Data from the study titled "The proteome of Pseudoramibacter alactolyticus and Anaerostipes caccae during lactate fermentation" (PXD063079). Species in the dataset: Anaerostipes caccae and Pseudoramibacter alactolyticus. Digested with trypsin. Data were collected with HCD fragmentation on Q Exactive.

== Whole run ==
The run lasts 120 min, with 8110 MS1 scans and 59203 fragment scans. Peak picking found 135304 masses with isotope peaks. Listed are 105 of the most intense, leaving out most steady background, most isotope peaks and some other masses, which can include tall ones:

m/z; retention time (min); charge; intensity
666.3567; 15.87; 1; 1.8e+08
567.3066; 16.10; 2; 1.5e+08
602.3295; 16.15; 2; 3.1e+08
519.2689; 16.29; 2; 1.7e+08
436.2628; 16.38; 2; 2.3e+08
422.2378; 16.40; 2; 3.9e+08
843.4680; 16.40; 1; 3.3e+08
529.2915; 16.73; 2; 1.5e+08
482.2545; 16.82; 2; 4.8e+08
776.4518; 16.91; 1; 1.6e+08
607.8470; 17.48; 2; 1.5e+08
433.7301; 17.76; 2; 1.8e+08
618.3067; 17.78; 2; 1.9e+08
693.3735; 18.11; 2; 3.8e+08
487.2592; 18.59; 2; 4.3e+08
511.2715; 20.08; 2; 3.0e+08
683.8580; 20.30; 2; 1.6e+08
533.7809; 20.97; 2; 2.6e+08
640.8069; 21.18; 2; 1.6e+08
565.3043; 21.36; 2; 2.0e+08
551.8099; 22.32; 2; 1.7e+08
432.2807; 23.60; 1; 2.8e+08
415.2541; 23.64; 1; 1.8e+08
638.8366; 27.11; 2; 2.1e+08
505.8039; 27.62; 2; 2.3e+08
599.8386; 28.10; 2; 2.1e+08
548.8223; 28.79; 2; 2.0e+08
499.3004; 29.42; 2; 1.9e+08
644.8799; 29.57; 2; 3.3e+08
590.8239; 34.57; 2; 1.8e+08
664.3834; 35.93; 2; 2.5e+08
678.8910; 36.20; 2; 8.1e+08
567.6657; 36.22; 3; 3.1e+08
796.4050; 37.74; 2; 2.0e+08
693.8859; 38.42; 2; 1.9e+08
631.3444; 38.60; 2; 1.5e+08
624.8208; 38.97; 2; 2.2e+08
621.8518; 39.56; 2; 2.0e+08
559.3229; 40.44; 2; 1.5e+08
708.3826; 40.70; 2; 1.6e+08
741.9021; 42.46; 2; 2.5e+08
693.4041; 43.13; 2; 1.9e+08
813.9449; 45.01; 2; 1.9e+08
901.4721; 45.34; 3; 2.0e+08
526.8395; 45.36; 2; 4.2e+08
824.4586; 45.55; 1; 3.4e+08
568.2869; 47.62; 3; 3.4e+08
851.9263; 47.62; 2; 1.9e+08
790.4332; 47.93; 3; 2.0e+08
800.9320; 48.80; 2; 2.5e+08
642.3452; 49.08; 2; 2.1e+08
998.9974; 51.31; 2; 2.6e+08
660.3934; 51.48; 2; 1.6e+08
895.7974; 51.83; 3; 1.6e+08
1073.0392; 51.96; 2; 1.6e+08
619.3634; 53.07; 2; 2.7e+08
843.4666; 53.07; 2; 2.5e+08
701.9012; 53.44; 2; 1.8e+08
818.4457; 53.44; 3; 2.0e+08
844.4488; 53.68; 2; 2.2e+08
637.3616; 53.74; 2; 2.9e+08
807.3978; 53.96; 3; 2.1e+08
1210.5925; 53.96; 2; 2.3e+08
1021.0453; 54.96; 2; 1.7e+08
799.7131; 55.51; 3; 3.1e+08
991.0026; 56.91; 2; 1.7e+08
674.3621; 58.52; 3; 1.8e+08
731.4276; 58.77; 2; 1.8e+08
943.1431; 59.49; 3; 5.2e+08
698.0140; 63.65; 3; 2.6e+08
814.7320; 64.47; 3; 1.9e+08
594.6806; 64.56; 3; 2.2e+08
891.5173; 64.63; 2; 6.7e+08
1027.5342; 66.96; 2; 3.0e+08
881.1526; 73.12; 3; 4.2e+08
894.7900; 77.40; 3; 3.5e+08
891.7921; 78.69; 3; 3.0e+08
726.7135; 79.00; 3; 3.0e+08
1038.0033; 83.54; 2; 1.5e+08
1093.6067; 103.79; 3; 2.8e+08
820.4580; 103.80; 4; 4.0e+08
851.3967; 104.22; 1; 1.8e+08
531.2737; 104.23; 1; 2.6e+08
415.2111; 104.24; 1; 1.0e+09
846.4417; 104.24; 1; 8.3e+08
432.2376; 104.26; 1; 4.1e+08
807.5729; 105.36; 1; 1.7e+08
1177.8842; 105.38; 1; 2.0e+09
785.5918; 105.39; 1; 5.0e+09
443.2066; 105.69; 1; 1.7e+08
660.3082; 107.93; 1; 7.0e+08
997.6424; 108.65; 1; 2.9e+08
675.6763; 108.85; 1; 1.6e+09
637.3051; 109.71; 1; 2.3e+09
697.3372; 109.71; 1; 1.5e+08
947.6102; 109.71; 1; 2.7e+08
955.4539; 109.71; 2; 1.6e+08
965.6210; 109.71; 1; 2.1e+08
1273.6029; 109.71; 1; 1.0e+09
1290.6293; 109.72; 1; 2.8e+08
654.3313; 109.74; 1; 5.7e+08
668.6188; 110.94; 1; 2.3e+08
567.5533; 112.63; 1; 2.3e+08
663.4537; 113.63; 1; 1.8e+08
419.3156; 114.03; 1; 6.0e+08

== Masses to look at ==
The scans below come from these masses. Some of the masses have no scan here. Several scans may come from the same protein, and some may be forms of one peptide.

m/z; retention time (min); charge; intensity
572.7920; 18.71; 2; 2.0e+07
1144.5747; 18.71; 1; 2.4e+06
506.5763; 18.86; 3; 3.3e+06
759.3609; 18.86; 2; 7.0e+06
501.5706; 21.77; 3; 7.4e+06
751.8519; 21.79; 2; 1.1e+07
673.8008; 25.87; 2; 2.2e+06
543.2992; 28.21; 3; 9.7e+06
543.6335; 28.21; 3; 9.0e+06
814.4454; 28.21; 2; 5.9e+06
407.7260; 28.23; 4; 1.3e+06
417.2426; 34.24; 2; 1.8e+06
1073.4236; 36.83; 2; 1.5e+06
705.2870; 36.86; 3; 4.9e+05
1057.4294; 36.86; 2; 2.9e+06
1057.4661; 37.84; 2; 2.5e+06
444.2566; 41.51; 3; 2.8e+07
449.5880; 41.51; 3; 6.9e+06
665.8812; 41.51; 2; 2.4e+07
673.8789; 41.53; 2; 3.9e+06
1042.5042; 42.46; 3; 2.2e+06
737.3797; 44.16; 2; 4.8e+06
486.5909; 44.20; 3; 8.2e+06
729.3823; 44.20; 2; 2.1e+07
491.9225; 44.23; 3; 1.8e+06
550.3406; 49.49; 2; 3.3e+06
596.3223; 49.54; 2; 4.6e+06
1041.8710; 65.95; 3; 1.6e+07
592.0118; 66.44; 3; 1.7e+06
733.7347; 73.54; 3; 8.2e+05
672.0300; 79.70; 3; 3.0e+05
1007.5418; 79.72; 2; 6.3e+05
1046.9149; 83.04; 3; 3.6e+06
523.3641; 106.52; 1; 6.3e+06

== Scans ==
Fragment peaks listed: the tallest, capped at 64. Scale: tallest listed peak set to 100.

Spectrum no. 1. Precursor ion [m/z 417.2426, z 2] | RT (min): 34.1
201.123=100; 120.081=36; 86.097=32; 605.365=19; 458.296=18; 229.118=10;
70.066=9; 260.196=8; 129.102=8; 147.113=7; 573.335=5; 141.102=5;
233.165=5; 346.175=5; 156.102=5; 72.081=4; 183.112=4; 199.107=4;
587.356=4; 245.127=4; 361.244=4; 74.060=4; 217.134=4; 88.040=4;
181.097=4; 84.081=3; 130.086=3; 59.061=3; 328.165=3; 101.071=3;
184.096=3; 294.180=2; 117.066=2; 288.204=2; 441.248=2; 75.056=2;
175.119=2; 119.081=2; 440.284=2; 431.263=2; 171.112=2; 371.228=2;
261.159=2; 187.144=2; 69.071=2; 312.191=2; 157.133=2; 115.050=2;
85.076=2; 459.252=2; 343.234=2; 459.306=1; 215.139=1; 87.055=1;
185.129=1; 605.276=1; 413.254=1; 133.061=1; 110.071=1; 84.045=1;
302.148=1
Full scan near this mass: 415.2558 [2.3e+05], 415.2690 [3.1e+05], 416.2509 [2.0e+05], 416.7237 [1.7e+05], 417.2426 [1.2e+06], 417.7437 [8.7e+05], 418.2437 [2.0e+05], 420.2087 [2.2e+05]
Peak identities: 147.113 (y1), 260.196 (y2), 361.244 (y3), 458.296 (y4), 605.365 (y5), 229.118 (b2), 129.102 (y1-H2O), 130.086 (y1-NH3), 343.234 (y3-H2O), 440.284 (y4-H2O), 587.356 (y5-H2O), 294.180 (y5-H2O^2), 88.040 (a1), 201.123 (a2), 171.112 (PT-CO internal), 181.097 (PT-H2O internal), 187.144 (TI-CO internal), 199.107 (PT internal), 215.139 (TI internal), 217.134 (FP-CO internal), 233.165 (IF-CO internal), 245.127 (FP internal), 261.159 (IF internal), 312.191 (PTI internal), 328.165 (FPT-H2O internal), 346.175 (FPT internal), 70.066 (P immonium), 74.060 (T immonium), 84.081 (K-NH3 immonium), 86.097 (L/I immonium), 120.081 (F immonium)
Match: DIFPTIK
ID confidence: 80%
Protein: Putative iron-sulfur cluster-binding protein (HMP0721_2473, E6MKD7), if the peptide is right

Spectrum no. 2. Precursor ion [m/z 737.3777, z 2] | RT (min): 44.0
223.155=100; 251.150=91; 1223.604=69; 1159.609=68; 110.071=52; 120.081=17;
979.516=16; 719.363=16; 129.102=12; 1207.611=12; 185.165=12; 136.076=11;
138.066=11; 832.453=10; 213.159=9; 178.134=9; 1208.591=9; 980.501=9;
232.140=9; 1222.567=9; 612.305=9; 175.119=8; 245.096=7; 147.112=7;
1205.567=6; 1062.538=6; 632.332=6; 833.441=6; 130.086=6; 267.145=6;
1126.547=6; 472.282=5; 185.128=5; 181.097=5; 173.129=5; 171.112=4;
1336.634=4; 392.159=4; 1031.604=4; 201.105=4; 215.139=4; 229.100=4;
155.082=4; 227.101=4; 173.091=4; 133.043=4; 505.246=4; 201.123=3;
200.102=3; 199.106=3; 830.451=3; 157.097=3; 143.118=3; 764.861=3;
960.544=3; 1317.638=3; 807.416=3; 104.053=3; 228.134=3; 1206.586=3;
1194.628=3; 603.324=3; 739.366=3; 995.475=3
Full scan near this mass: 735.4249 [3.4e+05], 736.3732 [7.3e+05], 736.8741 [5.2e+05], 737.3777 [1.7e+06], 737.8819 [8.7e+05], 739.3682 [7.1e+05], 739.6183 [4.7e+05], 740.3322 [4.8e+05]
Peak identities: 175.119 (y1), 232.140 (y2), 632.332 (y6), 719.363 (y7), 832.453 (y8), 979.516 (y9), 1126.547 (y10), 1223.604 (y11), 612.305 (y11^2), 251.150 (b2), 1159.609 (y11-CH4SO), 1206.586 (y11-NH3), 223.155 (a2), 143.118 (GL-CO internal), 171.112 (GL internal), 173.129 (LS-CO internal), 201.123 (LS internal), 215.139 (LT internal), 245.096 (PM[Oxidation] internal), 392.159 (PM[Oxidation]F internal), 505.246 (LPM[Oxidation]F internal), 104.053 (M immonium), 110.071 (H immonium), 120.081 (F immonium)
Match: HLPM[Oxidation]FLSGLTEGR
ID confidence: 99%
Protein: Putative iron-sulfur cluster-binding protein (HMP0721_2473, E6MKD7)

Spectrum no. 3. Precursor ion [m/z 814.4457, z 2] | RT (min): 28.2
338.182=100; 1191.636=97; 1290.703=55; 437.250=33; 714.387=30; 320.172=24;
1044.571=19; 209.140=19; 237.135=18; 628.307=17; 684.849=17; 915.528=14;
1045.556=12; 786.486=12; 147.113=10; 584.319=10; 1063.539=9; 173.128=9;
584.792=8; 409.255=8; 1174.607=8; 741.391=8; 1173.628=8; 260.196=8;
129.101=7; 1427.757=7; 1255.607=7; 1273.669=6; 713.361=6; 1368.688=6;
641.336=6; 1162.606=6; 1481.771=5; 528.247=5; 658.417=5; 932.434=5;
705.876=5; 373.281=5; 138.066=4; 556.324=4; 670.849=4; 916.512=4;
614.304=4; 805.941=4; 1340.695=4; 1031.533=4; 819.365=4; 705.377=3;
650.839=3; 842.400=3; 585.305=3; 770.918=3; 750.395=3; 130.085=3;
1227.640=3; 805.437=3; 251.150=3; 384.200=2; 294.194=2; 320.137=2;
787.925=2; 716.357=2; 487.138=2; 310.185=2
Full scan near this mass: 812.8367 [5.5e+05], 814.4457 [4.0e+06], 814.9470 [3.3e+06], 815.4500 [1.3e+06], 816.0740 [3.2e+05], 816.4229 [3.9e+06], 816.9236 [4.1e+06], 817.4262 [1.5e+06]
Peak identities: 147.113 (y1), 260.196 (y2), 373.281 (y3), 786.486 (y6), 915.528 (y7), 1044.571 (y8), 1191.636 (y9), 1290.703 (y10), 1427.757 (y11), 714.387 (y11^2), 338.182 (b3), 437.250 (b4), 584.319 (b5), 713.361 (b6), 842.400 (b7), 1255.607 (b10), 628.307 (b10^2), 1368.688 (b11), 684.849 (b11^2), 1481.771 (b12), 741.391 (b12^2), 129.101 (y1-H2O), 130.085 (y1-NH3), 1173.628 (y9-H2O), 1174.607 (y9-NH3), 1273.669 (y10-NH3), 705.377 (y11-H2O^2), 705.876 (y11-NH3^2), 320.172 (b3-H2O), 173.128 (a2), 310.185 (a3), 409.255 (a4), 556.324 (a5), 1340.695 (a11), 805.437 (p-H2O^2), 209.140 (HV-CO internal), 237.135 (HV internal), 251.150 (LH internal), 384.200 (HVF internal), 805.941 (p-H2O^2 iso1)
Match: SLHVFEEQRELLK
ID confidence: 99%
Protein: Putative iron-sulfur cluster-binding protein (HMP0721_2473, E6MKD7)

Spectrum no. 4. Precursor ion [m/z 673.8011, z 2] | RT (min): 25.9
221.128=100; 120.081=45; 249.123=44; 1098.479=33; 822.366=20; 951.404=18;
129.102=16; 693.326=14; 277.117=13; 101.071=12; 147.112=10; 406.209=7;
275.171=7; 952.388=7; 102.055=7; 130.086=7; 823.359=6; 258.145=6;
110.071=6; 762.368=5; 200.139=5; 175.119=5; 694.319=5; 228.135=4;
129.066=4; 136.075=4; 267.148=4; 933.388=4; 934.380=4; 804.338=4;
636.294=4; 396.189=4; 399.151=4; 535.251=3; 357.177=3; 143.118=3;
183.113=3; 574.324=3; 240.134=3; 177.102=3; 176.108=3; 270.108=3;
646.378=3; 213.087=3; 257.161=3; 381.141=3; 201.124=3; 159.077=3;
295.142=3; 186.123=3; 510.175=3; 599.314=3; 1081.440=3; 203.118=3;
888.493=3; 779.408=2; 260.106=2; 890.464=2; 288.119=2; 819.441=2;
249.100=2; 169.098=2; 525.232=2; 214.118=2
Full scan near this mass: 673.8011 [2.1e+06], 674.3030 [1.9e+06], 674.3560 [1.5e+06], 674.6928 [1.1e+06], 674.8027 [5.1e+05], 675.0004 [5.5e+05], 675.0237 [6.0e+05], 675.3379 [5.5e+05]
Peak identities: 147.112 (y1), 275.171 (y2), 406.209 (y3), 535.251 (y4), 636.294 (y5), 693.326 (y6), 822.366 (y7), 951.404 (y8), 1098.479 (y9), 249.123 (b2), 396.189 (b3), 525.232 (b4), 129.102 (y1-H2O), 130.086 (y1-NH3), 257.161 (y2-H2O), 258.145 (y2-NH3), 933.388 (y8-H2O), 934.380 (y8-NH3), 1081.440 (y9-NH3), 221.128 (a2), 159.077 (GT internal), 260.106 (MQ internal), 267.148 (FF-CO internal), 270.108 (EGT-H2O internal), 277.117 (FE internal), 288.119 (EGT internal), 295.142 (FF internal), 101.071 (Q immonium), 102.055 (E immonium), 120.081 (F immonium)
Match: TFFEEGTEMQK
ID confidence: 99%
Protein: Putative iron-sulfur cluster-binding protein (HMP0721_2473, E6MKD7)

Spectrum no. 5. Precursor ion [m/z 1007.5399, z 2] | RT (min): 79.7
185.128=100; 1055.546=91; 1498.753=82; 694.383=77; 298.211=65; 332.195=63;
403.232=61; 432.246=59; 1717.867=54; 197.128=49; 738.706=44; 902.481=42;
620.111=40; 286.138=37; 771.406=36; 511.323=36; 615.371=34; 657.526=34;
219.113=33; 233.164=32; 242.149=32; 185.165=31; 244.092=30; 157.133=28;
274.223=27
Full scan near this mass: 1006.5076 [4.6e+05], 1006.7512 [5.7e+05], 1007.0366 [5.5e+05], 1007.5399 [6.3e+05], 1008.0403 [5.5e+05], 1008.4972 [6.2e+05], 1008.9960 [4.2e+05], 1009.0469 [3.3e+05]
Peak identities: 432.246 (y4), 694.383 (y6), 1055.546 (y9), 1498.753 (y13), 185.128 (b2), 298.211 (b3), 157.133 (a2), 219.113 (FA internal), 286.138 (DVA internal), 332.195 (ALF internal), 403.232 (ALFA internal)
Match: IALFAGC[Carbamidomethyl]LLDFVYVDVAK
ID confidence: 90%
Protein: Putative iron-sulfur cluster-binding protein (HMP0721_2473, E6MKD7)

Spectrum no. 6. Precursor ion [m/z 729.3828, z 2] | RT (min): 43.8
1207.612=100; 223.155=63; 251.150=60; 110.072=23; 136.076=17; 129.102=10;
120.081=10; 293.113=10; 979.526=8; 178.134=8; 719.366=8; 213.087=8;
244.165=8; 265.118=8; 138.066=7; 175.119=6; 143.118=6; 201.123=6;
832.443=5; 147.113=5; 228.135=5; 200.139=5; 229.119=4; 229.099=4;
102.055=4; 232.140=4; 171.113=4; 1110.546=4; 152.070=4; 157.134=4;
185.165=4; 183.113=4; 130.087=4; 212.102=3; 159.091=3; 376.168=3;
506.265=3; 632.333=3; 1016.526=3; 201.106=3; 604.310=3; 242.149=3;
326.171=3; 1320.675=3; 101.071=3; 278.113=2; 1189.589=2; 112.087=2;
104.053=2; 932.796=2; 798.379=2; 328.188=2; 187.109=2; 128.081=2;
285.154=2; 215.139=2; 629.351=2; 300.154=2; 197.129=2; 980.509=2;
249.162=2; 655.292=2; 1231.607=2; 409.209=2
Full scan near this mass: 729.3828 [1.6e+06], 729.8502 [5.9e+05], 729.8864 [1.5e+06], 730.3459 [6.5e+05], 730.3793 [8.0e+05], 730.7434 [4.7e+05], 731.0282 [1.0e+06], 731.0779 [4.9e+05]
Against scan 2, the neutral mass is about 15.99 Da lighter. Shared peaks include that scan's b2, y1, y2, y6, y7, y8 and y9. Moved by the same mass, divided by the ion's charge: that scan's y10 to 1110.546, y11 to 1207.612, y11^2 to 604.310.
Peak identities: 175.119 (y1), 232.140 (y2), 632.333 (y6), 719.366 (y7), 832.443 (y8), 979.526 (y9), 1110.546 (y10), 1207.612 (y11), 604.310 (y11^2), 251.150 (b2), 1189.589 (y11-H2O), 223.155 (a2), 143.118 (GL-CO internal), 171.113 (GL internal), 183.113 (LS-H2O internal), 197.129 (LT-H2O internal), 201.106 (PM-CO internal), 201.123 (LS internal), 215.139 (LT internal), 229.099 (PM internal), 376.168 (PMF internal), 102.055 (E immonium), 104.053 (M immonium), 110.072 (H immonium), 112.087 (R-NH3 immonium), 120.081 (F immonium)
Match: HLPMFLSGLTEGR
ID confidence: 99%
Protein: Putative iron-sulfur cluster-binding protein (HMP0721_2473, E6MKD7)

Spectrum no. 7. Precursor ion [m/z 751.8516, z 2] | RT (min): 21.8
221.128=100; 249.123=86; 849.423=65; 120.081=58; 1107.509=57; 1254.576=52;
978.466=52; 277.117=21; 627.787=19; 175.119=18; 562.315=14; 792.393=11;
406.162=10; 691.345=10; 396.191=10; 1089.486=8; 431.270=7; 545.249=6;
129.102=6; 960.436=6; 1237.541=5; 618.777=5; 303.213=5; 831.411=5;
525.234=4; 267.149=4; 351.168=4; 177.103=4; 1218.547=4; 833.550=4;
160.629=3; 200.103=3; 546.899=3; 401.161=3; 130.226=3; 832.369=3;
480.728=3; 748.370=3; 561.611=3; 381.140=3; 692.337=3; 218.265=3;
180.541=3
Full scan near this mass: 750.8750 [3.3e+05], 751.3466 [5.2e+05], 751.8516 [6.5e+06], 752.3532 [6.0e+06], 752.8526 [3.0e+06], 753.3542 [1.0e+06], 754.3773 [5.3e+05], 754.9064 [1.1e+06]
Against scan 4, the neutral mass is about 156.10 Da heavier. Recurring here: scan 4's b2, b3 and b4. Shifted by that mass: scan 4's y1 to 303.213 (y2 here), y2 to 431.270 (y3 here), y3 to 562.315 (y4 here), y6 to 849.423 (y7 here), y7 to 978.466 (y8 here).
Peak identities: 175.119 (y1), 303.213 (y2), 431.270 (y3), 562.315 (y4), 849.423 (y7), 978.466 (y8), 1107.509 (y9), 1254.576 (y10), 627.787 (y10^2), 249.123 (b2), 396.191 (b3), 525.234 (b4), 831.411 (y7-H2O), 480.728 (y8-H2O^2), 545.249 (y9-H2O^2), 1237.541 (y10-NH3), 221.128 (a2), 277.117 (FE internal), 406.162 (FEE internal), 120.081 (F immonium)
Match: TFFEEGTEMQKR
ID confidence: 99%
Protein: Putative iron-sulfur cluster-binding protein (HMP0721_2473, E6MKD7)

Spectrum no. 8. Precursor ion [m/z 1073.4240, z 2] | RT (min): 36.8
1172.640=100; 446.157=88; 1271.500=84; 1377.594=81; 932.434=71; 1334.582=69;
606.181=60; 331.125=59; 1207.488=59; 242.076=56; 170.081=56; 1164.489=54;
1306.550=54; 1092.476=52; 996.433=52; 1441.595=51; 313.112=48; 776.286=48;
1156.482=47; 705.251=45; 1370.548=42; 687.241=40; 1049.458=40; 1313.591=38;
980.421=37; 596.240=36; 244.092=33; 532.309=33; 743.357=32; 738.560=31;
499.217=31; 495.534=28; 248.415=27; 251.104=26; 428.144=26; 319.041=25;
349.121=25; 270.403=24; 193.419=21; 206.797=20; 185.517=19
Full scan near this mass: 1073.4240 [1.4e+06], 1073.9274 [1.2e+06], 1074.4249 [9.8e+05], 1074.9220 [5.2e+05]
Peak identities: 996.433 (y8), 1156.482 (y9), 1271.500 (y10), 1370.548 (y11), 1441.595 (y12), 331.125 (b4), 446.157 (b5), 606.181 (b6), 705.251 (b7), 776.286 (b8), 932.434 (y8-CH4SO), 1207.488 (y10-CH4SO), 1377.594 (y12-CH4SO), 242.076 (b3-H2O), 313.112 (b4-H2O), 428.144 (b5-H2O), 687.241 (b7-H2O), 244.092 (GAD internal)
Match: DSGADC[Carbamidomethyl]VAVDC[Carbamidomethyl]PGC[Carbamidomethyl]M[Oxidation]M[Oxidation]QIK
ID confidence: 90%
Protein: Putative iron-sulfur cluster-binding protein (HMP0721_2473, E6MKD7)

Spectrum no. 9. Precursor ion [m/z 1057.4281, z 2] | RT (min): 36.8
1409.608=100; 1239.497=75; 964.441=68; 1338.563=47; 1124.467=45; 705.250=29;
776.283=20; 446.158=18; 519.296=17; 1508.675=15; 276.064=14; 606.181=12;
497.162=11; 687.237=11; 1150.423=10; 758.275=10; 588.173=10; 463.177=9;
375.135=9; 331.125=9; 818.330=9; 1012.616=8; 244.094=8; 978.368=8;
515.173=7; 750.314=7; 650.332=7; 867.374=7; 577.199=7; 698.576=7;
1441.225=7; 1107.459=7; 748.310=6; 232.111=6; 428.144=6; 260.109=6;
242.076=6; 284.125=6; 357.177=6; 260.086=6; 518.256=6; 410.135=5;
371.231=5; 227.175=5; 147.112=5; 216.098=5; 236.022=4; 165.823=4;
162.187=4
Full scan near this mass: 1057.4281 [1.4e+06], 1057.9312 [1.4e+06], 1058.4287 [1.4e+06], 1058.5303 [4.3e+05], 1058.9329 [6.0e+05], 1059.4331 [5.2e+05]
Relative to scan 8, the neutral mass is about 31.99 Da lighter. Recurring here: scan 8's b4, b5, b6, b7 and b8. Moved by the same mass: that scan's y8 to 964.441, y9 to 1124.467, y10 to 1239.497, y11 to 1338.563, y12 to 1409.608.
Peak identities: 147.112 (y1), 519.296 (y4), 650.332 (y5), 867.374 (y7), 964.441 (y8), 1124.467 (y9), 1239.497 (y10), 1338.563 (y11), 1409.608 (y12), 1508.675 (y13), 260.086 (b3), 331.125 (b4), 446.158 (b5), 606.181 (b6), 705.250 (b7), 776.283 (b8), 1150.423 (b11), 371.231 (y3-NH3), 1107.459 (y9-NH3), 242.076 (b3-H2O), 428.144 (b5-H2O), 588.173 (b6-H2O), 687.237 (b7-H2O), 758.275 (b8-H2O), 216.098 (SGA internal), 244.094 (GAD internal), 276.064 (DC[Carbamidomethyl] internal), 375.135 (DC[Carbamidomethyl]V internal)
Match: DSGADC[Carbamidomethyl]VAVDC[Carbamidomethyl]PGC[Carbamidomethyl]MMQIK
ID confidence: 99%
Protein: Putative iron-sulfur cluster-binding protein (HMP0721_2473, E6MKD7)

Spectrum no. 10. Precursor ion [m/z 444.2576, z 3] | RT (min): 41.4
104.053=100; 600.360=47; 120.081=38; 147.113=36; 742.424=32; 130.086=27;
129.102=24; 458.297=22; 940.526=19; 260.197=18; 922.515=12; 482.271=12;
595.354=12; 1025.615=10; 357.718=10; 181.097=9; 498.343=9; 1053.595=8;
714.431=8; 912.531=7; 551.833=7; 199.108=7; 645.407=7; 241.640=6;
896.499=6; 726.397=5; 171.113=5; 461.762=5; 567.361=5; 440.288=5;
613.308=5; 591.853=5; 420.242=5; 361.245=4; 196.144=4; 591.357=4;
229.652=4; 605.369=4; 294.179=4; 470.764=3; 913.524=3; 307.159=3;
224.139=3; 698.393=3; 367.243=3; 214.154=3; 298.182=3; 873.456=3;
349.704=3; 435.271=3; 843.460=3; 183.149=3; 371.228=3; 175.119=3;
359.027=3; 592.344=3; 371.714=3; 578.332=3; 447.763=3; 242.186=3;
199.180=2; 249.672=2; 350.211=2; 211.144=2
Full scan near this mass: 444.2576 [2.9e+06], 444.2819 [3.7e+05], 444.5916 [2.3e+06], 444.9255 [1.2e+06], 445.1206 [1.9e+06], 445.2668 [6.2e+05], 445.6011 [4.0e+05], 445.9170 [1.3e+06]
Peak identities: 147.113 (y1), 260.197 (y2), 361.245 (y3), 458.297 (y4), 229.652 (y4^2), 605.369 (y5), 551.833 (y9^2), 600.360 (y10^2), 613.308 (b5), 307.159 (b5^2), 726.397 (b6), 873.456 (b7), 129.102 (y1-H2O), 130.086 (y1-NH3), 242.186 (y2-H2O), 440.288 (y4-H2O), 294.179 (y5-H2O^2), 591.357 (y10-H2O^2), 591.853 (y10-NH3^2), 171.113 (PT-CO internal), 181.097 (PT-H2O internal), 183.149 (PL-CO internal), 199.108 (PT internal), 211.144 (PL internal), 367.243 (PLR internal), 482.271 (PLRD internal), 595.354 (PLRDI internal), 742.424 (PLRDIF internal), 104.053 (M immonium), 120.081 (F immonium)
Match: MPLRDIFPTIK
ID confidence: 99%
Protein: Putative iron-sulfur cluster-binding protein (HMP0721_2473, E6MKD7)

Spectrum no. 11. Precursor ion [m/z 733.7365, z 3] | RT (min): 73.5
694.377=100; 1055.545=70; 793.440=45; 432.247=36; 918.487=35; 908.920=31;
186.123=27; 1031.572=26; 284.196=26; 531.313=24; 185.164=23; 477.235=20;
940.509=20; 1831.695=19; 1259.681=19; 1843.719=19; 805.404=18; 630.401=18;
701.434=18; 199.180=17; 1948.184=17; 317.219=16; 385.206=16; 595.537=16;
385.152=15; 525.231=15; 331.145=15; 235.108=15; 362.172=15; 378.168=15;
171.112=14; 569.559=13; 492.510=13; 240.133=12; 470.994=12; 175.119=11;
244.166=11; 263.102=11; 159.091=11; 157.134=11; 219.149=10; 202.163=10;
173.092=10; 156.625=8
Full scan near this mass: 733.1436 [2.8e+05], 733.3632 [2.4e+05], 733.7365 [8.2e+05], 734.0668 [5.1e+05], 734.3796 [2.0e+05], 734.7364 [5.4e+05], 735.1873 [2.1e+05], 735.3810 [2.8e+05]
Against scan 5, this peptide measures about 185.12 Da heavier. Shared peaks include that scan's y4, y6 and y9.
Peak identities: 317.219 (y3), 432.247 (y4), 531.313 (y5), 694.377 (y6), 793.440 (y7), 940.509 (y8), 1055.545 (y9), 186.123 (b2), 630.401 (b6), 701.434 (b7), 918.487 (b9), 1031.572 (b10), 1259.681 (b12), 171.112 (VA internal), 235.108 (DF-CO internal), 263.102 (DF internal), 331.145 (GC[Carbamidomethyl]L internal), 362.172 (DFV internal), 378.168 (YVD internal), 385.206 (VDVA internal), 477.235 (VYVD internal), 525.231 (DFVY internal)
Match: GKIALFAGC[Carbamidomethyl]LLDFVYVDVAK
ID confidence: 99%
Protein: Putative iron-sulfur cluster-binding protein (HMP0721_2473, E6MKD7)

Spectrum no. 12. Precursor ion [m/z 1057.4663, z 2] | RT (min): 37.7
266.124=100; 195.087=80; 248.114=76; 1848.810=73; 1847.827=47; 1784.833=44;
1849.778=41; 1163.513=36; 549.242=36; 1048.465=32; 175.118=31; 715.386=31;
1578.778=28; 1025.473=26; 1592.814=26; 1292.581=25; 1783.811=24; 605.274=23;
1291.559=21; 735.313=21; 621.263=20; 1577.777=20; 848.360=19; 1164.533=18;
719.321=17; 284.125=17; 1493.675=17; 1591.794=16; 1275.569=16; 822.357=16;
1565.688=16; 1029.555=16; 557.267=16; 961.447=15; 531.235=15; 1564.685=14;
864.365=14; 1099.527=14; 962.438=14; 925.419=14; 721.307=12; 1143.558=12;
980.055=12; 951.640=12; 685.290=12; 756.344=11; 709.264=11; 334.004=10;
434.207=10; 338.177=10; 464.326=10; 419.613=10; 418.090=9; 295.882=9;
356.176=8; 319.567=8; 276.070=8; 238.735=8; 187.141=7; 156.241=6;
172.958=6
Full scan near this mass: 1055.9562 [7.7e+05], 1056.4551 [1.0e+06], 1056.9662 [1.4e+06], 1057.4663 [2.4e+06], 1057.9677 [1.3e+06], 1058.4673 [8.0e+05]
Peak identities: no ion series assigned
Match: no peptide assigned

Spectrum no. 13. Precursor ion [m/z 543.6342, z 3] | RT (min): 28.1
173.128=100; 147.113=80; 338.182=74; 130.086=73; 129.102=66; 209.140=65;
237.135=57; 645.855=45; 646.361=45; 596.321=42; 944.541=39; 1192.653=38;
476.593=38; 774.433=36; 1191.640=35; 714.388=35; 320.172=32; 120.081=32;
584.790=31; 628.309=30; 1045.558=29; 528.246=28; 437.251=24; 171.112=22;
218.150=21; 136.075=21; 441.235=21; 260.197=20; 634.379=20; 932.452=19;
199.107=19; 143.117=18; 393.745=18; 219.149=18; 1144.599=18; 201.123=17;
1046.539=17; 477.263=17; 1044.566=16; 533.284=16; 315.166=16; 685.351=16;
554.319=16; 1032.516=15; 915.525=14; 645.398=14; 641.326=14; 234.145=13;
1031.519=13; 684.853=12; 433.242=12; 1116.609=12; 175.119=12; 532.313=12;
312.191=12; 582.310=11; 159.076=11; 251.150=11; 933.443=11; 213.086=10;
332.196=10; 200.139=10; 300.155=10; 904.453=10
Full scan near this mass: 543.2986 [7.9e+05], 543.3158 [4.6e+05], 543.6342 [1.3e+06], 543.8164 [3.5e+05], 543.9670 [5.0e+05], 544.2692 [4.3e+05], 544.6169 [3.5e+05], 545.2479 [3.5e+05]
Peak identities: 147.113 (y1), 260.197 (y2), 393.745 (y6^2), 915.525 (y7), 1044.566 (y8), 1191.640 (y9), 596.321 (y9^2), 645.855 (y10^2), 714.388 (y11^2), 476.593 (y11^3), 201.123 (b2), 338.182 (b3), 437.251 (b4), 628.309 (b10^2), 684.853 (b11^2), 129.102 (y1-H2O), 130.086 (y1-NH3), 320.172 (b3-H2O), 173.128 (a2), 209.140 (HV-CO internal), 237.135 (HV internal), 251.150 (LH internal), 120.081 (F immonium), 646.361 (y10^2 iso1), 685.351 (b11^2 iso1), 1192.653 (y9 iso1)
Match: SLHVFEEQRELLK selected as M+1
ID confidence: 99%
Protein: Putative iron-sulfur cluster-binding protein (HMP0721_2473, E6MKD7)

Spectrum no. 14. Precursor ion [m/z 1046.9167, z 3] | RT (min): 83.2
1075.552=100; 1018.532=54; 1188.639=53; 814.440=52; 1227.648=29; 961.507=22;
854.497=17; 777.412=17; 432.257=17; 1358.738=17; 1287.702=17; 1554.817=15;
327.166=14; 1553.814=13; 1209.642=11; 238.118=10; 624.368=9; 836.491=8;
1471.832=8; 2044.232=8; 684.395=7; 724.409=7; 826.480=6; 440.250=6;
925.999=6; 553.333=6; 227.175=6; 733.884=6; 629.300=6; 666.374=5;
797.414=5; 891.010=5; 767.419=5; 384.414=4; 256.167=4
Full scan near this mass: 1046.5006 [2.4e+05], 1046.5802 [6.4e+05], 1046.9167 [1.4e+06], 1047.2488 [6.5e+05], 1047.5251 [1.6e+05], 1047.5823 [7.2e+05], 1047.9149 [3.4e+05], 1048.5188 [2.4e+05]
Peak identities: 432.257 (y4), 814.440 (y8), 961.507 (y9), 1018.532 (y10), 1075.552 (y11), 1188.639 (y12), 1287.702 (y13), 1358.738 (y14), 1471.832 (y15), 227.175 (b2), 684.395 (b7), 854.497 (b9), 1227.648 (b13), 1553.814 (b17), 797.414 (y8-NH3), 666.374 (b7-H2O), 836.491 (b9-H2O), 1209.642 (b13-H2O), 256.167 (AAI internal), 327.166 (PSAA internal), 440.250 (PSAAI internal), 553.333 (PSAAIL internal), 1554.817 (b17 iso1)
Match: LLATGDLGIGNTTPSAAILAVIGGFPVADVTGR selected as M+1
ID confidence: 90%
Protein: Nicotinate-nucleotide--dimethylbenzimidazole phosphoribosyltransferase (cobT, E6MHU7)

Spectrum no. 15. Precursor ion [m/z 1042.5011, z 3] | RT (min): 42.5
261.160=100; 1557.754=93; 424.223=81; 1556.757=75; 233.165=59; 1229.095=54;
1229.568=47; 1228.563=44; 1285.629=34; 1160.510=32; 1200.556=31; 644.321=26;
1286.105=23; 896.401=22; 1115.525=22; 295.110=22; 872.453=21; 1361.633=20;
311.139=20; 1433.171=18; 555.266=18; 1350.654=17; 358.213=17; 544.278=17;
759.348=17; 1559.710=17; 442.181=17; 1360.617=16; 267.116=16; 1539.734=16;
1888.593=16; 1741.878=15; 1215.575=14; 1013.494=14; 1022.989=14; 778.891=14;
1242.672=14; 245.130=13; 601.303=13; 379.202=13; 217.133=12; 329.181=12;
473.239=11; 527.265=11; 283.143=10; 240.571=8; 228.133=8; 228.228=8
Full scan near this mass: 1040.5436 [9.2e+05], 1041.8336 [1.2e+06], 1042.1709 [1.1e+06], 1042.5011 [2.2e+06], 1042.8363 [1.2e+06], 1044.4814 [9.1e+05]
Peak identities: 644.321 (y5), 759.348 (y6), 896.401 (y7), 1160.510 (y9), 1360.617 (y11), 1556.757 (y13), 778.891 (y13^2), 1741.878 (y15), 1228.563 (y23^2), 1350.654 (y25^2), 261.160 (b2), 424.223 (b3), 555.266 (b4), 1539.734 (y13-NH3), 233.165 (a2), 228.133 (LGG internal), 267.116 (YM-CO internal), 283.143 (FY-CO internal), 295.110 (YM internal), 311.139 (FY internal), 442.181 (FYM internal), 1557.754 (y13 iso1)
Match: LFYMLGGLADEGDGKPVTVTYHDSC[Carbamidomethyl]HLK selected as M+2
ID confidence: 90%
Protein: Putative iron-sulfur cluster-binding protein (HMP0721_2473, E6MKD7)

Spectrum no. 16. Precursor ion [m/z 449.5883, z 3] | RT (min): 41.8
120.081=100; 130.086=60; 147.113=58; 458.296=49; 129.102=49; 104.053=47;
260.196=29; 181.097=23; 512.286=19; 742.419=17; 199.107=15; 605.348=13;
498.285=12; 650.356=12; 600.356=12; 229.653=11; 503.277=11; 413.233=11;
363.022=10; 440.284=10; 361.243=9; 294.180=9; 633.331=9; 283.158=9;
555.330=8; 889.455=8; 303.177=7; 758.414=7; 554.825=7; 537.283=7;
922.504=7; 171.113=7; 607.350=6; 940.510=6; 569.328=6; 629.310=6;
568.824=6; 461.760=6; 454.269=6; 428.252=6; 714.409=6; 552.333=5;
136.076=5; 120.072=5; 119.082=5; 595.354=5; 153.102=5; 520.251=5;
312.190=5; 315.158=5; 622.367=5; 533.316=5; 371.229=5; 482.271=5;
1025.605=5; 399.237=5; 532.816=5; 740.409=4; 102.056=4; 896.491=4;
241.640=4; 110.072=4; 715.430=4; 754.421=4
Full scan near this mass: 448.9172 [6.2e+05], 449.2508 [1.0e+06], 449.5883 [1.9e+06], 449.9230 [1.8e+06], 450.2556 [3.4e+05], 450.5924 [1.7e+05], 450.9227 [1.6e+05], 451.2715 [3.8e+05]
Relative to scan 10, the neutral mass is about 15.99 Da heavier. The peaks in common include that scan's y1, y2, y3, y4, y4^2 and y10^2. Moved by the same mass, divided by the ion's charge: scan 10's b5 to 629.310, b5^2 to 315.158, b7 to 889.455.
Peak identities: 147.113 (y1), 260.196 (y2), 361.243 (y3), 458.296 (y4), 229.653 (y4^2), 600.356 (y10^2), 629.310 (b5), 315.158 (b5^2), 889.455 (b7), 129.102 (y1-H2O), 130.086 (y1-NH3), 440.284 (y4-H2O), 294.180 (y5-H2O^2), 181.097 (b2-CH4SO), 428.252 (p-CH4SO^3), 171.113 (PT-CO internal), 199.107 (PT internal), 312.190 (PTI internal), 482.271 (PLRD internal), 595.354 (PLRDI internal), 742.419 (PLRDIF internal), 104.053 (M immonium), 120.081 (F immonium)
Match: M[Oxidation]PLRDIFPTIK
ID confidence: 99%
Protein: Putative iron-sulfur cluster-binding protein (HMP0721_2473, E6MKD7)

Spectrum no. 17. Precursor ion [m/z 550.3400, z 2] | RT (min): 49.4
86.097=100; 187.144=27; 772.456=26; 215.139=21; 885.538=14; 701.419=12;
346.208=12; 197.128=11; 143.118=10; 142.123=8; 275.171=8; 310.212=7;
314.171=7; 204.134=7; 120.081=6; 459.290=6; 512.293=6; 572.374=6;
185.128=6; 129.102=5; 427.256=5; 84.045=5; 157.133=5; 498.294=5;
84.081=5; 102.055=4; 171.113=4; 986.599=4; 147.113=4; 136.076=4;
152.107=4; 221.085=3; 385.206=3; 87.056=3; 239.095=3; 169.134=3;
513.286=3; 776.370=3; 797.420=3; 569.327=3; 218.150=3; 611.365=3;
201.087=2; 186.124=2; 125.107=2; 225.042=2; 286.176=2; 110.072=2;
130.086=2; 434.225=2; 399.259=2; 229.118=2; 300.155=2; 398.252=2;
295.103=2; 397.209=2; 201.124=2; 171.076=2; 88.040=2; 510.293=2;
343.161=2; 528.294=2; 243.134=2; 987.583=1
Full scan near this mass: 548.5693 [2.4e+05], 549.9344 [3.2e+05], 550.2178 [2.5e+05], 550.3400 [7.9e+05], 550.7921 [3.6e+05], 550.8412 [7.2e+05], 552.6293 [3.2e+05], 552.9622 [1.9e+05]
Peak identities: 147.113 (y1), 204.134 (y2), 275.171 (y3), 346.208 (y4), 459.290 (y5), 572.374 (y6), 701.419 (y7), 772.456 (y8), 885.538 (y9), 215.139 (b2), 399.259 (b4), 129.102 (y1-H2O), 130.086 (y1-NH3), 186.124 (y2-H2O), 197.128 (b2-H2O), 310.212 (b3-H2O), 510.293 (b5-H2O), 187.144 (a2), 157.133 (IA-CO internal), 185.128 (IA internal), 201.087 (AE internal), 243.134 (EL internal), 286.176 (TIA internal), 314.171 (IAE internal), 427.256 (IAEL internal), 84.045 (E-H2O immonium), 84.081 (K-NH3 immonium), 86.097 (L/I immonium), 102.055 (E immonium)
Match: LTIAELLAAGK
ID confidence: 99%
Protein: TrpR family protein YerC/YecD (HMP0721_0055, E6MDH3)

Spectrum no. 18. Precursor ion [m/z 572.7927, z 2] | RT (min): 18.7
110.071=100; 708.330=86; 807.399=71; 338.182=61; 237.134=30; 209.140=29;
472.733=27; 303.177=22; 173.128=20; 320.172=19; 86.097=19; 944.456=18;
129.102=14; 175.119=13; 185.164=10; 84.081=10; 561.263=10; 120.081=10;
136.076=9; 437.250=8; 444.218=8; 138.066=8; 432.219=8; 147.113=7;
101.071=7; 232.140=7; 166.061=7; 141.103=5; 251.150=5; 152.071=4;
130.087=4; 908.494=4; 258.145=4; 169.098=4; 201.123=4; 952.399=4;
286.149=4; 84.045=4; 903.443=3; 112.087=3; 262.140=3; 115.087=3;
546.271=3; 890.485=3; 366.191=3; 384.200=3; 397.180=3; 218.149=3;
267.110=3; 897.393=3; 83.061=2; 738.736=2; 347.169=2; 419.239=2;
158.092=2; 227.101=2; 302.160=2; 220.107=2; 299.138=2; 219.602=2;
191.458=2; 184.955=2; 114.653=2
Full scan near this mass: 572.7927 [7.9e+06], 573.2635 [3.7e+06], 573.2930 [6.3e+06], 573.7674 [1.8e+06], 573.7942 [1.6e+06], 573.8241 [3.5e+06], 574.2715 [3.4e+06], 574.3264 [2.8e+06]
Compared with scan 3, the neutral mass is about 483.31 Da lighter. Shared peaks include scan 3's b3 and b4. Moved by the same mass: scan 3's y6 to 303.177 (y2 here), y7 to 432.219 (y3 here), y8 to 561.263 (y4 here), y9 to 708.330 (y5 here), y10 to 807.399 (y6 here).
Peak identities: 175.119 (y1), 303.177 (y2), 432.219 (y3), 561.263 (y4), 708.330 (y5), 807.399 (y6), 944.456 (y7), 472.733 (y7^2), 201.123 (b2), 338.182 (b3), 437.250 (b4), 158.092 (y1-NH3), 286.149 (y2-NH3), 320.172 (b3-H2O), 419.239 (b4-H2O), 173.128 (a2), 209.140 (HV-CO internal), 237.134 (HV internal), 251.150 (LH internal), 384.200 (HVF internal), 84.045 (E-H2O immonium), 86.097 (L/I immonium), 101.071 (Q immonium), 110.071 (H immonium), 112.087 (R-NH3 immonium), 120.081 (F immonium)
Match: SLHVFEEQR
ID confidence: 99%
Protein: Putative iron-sulfur cluster-binding protein (HMP0721_2473, E6MKD7)

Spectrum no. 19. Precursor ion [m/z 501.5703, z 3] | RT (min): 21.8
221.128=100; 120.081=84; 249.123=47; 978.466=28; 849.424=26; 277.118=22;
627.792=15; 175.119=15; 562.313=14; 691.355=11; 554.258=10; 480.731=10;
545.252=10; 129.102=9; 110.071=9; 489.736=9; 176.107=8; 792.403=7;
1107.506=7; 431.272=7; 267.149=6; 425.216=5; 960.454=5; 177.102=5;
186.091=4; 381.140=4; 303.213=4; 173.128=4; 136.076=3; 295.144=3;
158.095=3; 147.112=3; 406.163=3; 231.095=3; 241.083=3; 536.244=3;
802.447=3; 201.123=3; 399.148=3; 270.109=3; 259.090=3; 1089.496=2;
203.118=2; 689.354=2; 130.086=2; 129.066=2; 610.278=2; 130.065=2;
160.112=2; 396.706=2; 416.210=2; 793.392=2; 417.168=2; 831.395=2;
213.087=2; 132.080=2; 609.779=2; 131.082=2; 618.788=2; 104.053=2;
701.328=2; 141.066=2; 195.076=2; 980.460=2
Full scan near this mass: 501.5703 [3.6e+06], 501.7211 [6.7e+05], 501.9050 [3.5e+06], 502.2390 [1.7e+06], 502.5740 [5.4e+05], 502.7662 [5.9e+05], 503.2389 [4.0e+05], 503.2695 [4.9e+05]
The same neutral mass as scan 7, at another charge and at about the same time. Recurring here: scan 7's y1, y2, y3, y4, y7, y8, y9 and y10^2.
Peak identities: 175.119 (y1), 303.213 (y2), 431.272 (y3), 562.313 (y4), 691.355 (y5), 792.403 (y6), 396.706 (y6^2), 849.424 (y7), 425.216 (y7^2), 978.466 (y8), 489.736 (y8^2), 1107.506 (y9), 554.258 (y9^2), 627.792 (y10^2), 701.328 (y11^2), 249.123 (b2), 416.210 (y7-H2O^2), 960.454 (y8-H2O), 480.731 (y8-H2O^2), 1089.496 (y9-H2O), 545.252 (y9-H2O^2), 618.788 (y10-H2O^2), 221.128 (a2), 241.083 (EE-H2O internal), 259.090 (EE internal), 267.149 (FF-CO internal), 277.118 (FE internal), 295.144 (FF internal), 406.163 (FEE internal), 104.053 (M immonium), 120.081 (F immonium)
Match: TFFEEGTEMQKR
ID confidence: 99%
Protein: Putative iron-sulfur cluster-binding protein (HMP0721_2473, E6MKD7)

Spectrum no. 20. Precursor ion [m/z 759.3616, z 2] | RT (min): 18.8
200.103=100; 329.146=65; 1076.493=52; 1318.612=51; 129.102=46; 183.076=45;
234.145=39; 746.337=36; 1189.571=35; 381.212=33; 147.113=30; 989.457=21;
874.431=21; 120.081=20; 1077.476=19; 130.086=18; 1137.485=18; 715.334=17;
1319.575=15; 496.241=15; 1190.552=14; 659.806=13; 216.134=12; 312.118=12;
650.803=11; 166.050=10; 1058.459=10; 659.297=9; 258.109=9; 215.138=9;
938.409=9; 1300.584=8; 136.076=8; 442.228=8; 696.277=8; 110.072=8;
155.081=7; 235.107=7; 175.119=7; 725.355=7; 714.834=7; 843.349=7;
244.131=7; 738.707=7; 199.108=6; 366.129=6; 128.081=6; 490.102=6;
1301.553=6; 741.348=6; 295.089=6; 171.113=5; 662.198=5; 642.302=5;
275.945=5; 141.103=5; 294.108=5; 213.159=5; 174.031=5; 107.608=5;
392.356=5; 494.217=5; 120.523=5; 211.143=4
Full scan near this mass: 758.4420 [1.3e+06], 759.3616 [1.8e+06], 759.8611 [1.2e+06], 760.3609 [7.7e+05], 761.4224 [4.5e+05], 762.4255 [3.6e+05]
Peak identities: 147.113 (y1), 234.145 (y2), 381.212 (y3), 496.241 (y4), 659.297 (y5), 746.337 (y6), 874.431 (y7), 989.457 (y8), 1076.493 (y9), 1189.571 (y10), 1318.612 (y11), 659.806 (y11^2), 200.103 (b2), 329.146 (b3), 442.228 (b4), 129.102 (y1-H2O), 130.086 (y1-NH3), 216.134 (y2-H2O), 650.803 (y11-H2O^2), 714.834 (y12-H2O^2), 715.334 (y12-NH3^2), 183.076 (b2-NH3), 312.118 (b3-NH3), 235.107 (FS internal), 244.131 (DK internal), 258.109 (QE internal), 366.129 (SYD internal), 120.081 (F immonium), 136.076 (Y immonium)
Match: AQELSDKSYDFSK
ID confidence: 99%
Protein: Putative iron-sulfur cluster-binding protein (HMP0721_2473, E6MKD7)

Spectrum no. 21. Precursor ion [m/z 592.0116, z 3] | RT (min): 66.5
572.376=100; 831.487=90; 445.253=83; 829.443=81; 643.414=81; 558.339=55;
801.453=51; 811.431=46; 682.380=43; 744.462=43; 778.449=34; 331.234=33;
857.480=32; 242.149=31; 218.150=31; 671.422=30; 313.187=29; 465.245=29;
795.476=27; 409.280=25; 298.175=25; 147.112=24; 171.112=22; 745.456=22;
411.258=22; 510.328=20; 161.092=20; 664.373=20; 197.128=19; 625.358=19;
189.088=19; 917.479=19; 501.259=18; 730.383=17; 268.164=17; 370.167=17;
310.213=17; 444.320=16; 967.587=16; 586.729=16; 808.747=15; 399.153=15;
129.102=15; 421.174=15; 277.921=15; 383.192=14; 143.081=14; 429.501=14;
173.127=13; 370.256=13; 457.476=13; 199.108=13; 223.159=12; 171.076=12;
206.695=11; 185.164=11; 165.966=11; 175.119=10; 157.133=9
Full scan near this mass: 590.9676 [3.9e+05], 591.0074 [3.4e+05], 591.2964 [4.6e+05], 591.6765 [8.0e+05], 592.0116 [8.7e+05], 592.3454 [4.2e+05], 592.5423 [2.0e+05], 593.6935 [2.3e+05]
Peak identities: 147.112 (y1), 218.150 (y2), 331.234 (y3), 444.320 (y4), 572.376 (y6), 643.414 (y7), 744.462 (y8), 831.487 (y9), 199.108 (b2), 298.175 (b3), 411.258 (b4), 510.328 (b5), 625.358 (b6), 682.380 (b7), 829.443 (b8), 129.102 (y1-H2O), 664.373 (b7-H2O), 811.431 (b8-H2O), 171.112 (a2), 801.453 (a8), 161.092 (ST-CO internal), 171.076 (ST-H2O internal), 189.088 (ST internal), 197.128 (PV internal), 242.149 (GAL internal), 310.213 (PVL internal), 313.187 (AGAL internal), 409.280 (PVLV internal)
Match: TPVLVDGFISTAGALIAK selected as M+1
ID confidence: 99%
Protein: Nicotinate-nucleotide--dimethylbenzimidazole phosphoribosyltransferase (cobT, E6MHU7)

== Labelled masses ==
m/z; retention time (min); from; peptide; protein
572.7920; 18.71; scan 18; SLHVFEEQR; Putative iron-sulfur cluster-binding protein (E6MKD7)
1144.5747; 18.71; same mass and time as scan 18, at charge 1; SLHVFEEQR; Putative iron-sulfur cluster-binding protein (E6MKD7)
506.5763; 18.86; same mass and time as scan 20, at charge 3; AQELSDKSYDFSK; Putative iron-sulfur cluster-binding protein (E6MKD7)
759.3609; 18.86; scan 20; AQELSDKSYDFSK; Putative iron-sulfur cluster-binding protein (E6MKD7)
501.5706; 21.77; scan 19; TFFEEGTEMQKR; Putative iron-sulfur cluster-binding protein (E6MKD7)
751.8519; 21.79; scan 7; TFFEEGTEMQKR; Putative iron-sulfur cluster-binding protein (E6MKD7)
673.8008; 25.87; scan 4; TFFEEGTEMQK; Putative iron-sulfur cluster-binding protein (E6MKD7)
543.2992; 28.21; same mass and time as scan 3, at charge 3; SLHVFEEQRELLK; Putative iron-sulfur cluster-binding protein (E6MKD7)
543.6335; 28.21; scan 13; SLHVFEEQRELLK selected as M+1; Putative iron-sulfur cluster-binding protein (E6MKD7)
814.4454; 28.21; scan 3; SLHVFEEQRELLK; Putative iron-sulfur cluster-binding protein (E6MKD7)
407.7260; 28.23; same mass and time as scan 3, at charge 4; SLHVFEEQRELLK; Putative iron-sulfur cluster-binding protein (E6MKD7)
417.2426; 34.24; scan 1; DIFPTIK (uncertain); Putative iron-sulfur cluster-binding protein (E6MKD7), if the peptide is right
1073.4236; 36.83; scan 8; DSGADC[Carbamidomethyl]VAVDC[Carbamidomethyl]PGC[Carbamidomethyl]M[Oxidation]M[Oxidation]QIK; Putative iron-sulfur cluster-binding protein (E6MKD7)
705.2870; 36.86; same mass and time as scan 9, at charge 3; DSGADC[Carbamidomethyl]VAVDC[Carbamidomethyl]PGC[Carbamidomethyl]MMQIK; Putative iron-sulfur cluster-binding protein (E6MKD7)
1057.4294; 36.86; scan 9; DSGADC[Carbamidomethyl]VAVDC[Carbamidomethyl]PGC[Carbamidomethyl]MMQIK; Putative iron-sulfur cluster-binding protein (E6MKD7)
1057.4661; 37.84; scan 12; not assigned; -
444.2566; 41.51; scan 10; MPLRDIFPTIK; Putative iron-sulfur cluster-binding protein (E6MKD7)
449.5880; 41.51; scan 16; M[Oxidation]PLRDIFPTIK; Putative iron-sulfur cluster-binding protein (E6MKD7)
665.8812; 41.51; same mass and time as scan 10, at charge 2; MPLRDIFPTIK; Putative iron-sulfur cluster-binding protein (E6MKD7)
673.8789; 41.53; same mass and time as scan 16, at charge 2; M[Oxidation]PLRDIFPTIK; Putative iron-sulfur cluster-binding protein (E6MKD7)
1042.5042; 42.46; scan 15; LFYMLGGLADEGDGKPVTVTYHDSC[Carbamidomethyl]HLK selected as M+2; Putative iron-sulfur cluster-binding protein (E6MKD7)
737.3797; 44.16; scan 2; HLPM[Oxidation]FLSGLTEGR; Putative iron-sulfur cluster-binding protein (E6MKD7)
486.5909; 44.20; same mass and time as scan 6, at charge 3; HLPMFLSGLTEGR; Putative iron-sulfur cluster-binding protein (E6MKD7)
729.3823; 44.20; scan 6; HLPMFLSGLTEGR; Putative iron-sulfur cluster-binding protein (E6MKD7)
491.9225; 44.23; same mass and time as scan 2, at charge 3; HLPM[Oxidation]FLSGLTEGR; Putative iron-sulfur cluster-binding protein (E6MKD7)
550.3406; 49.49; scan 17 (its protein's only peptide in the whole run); LTIAELLAAGK; TrpR family protein YerC/YecD (E6MDH3) (rests on one peptide)
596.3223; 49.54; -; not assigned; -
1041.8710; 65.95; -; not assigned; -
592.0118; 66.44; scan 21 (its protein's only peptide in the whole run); TPVLVDGFISTAGALIAK selected as M+1; cobT (rests on one peptide)
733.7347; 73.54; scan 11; GKIALFAGC[Carbamidomethyl]LLDFVYVDVAK; Putative iron-sulfur cluster-binding protein (E6MKD7)
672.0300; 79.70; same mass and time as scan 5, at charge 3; IALFAGC[Carbamidomethyl]LLDFVYVDVAK; Putative iron-sulfur cluster-binding protein (E6MKD7)
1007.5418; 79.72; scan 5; IALFAGC[Carbamidomethyl]LLDFVYVDVAK; Putative iron-sulfur cluster-binding protein (E6MKD7)
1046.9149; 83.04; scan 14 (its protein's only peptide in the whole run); LLATGDLGIGNTTPSAAILAVIGGFPVADVTGR selected as M+1; cobT (rests on one peptide)
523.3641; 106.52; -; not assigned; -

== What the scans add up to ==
- Scans 2, 3, 4, 5, 6, 7, 8, 9, 10, 11, 13, 15, 16, 18, 19 and 20: 11 peptides of Putative iron-sulfur cluster-binding protein (HMP0721_2473, E6MKD7). These scans cover residues 443-455, 463-473, 481-500, 570-622, 624-636 and 680-698 of its 724 residues. Scan 1 may belong here too.
- Scans 14 and 21: 2 peptides of Nicotinate-nucleotide--dimethylbenzimidazole phosphoribosyltransferase (cobT, E6MHU7). These scans cover residues 176-208 and 265-282 of its 357 residues.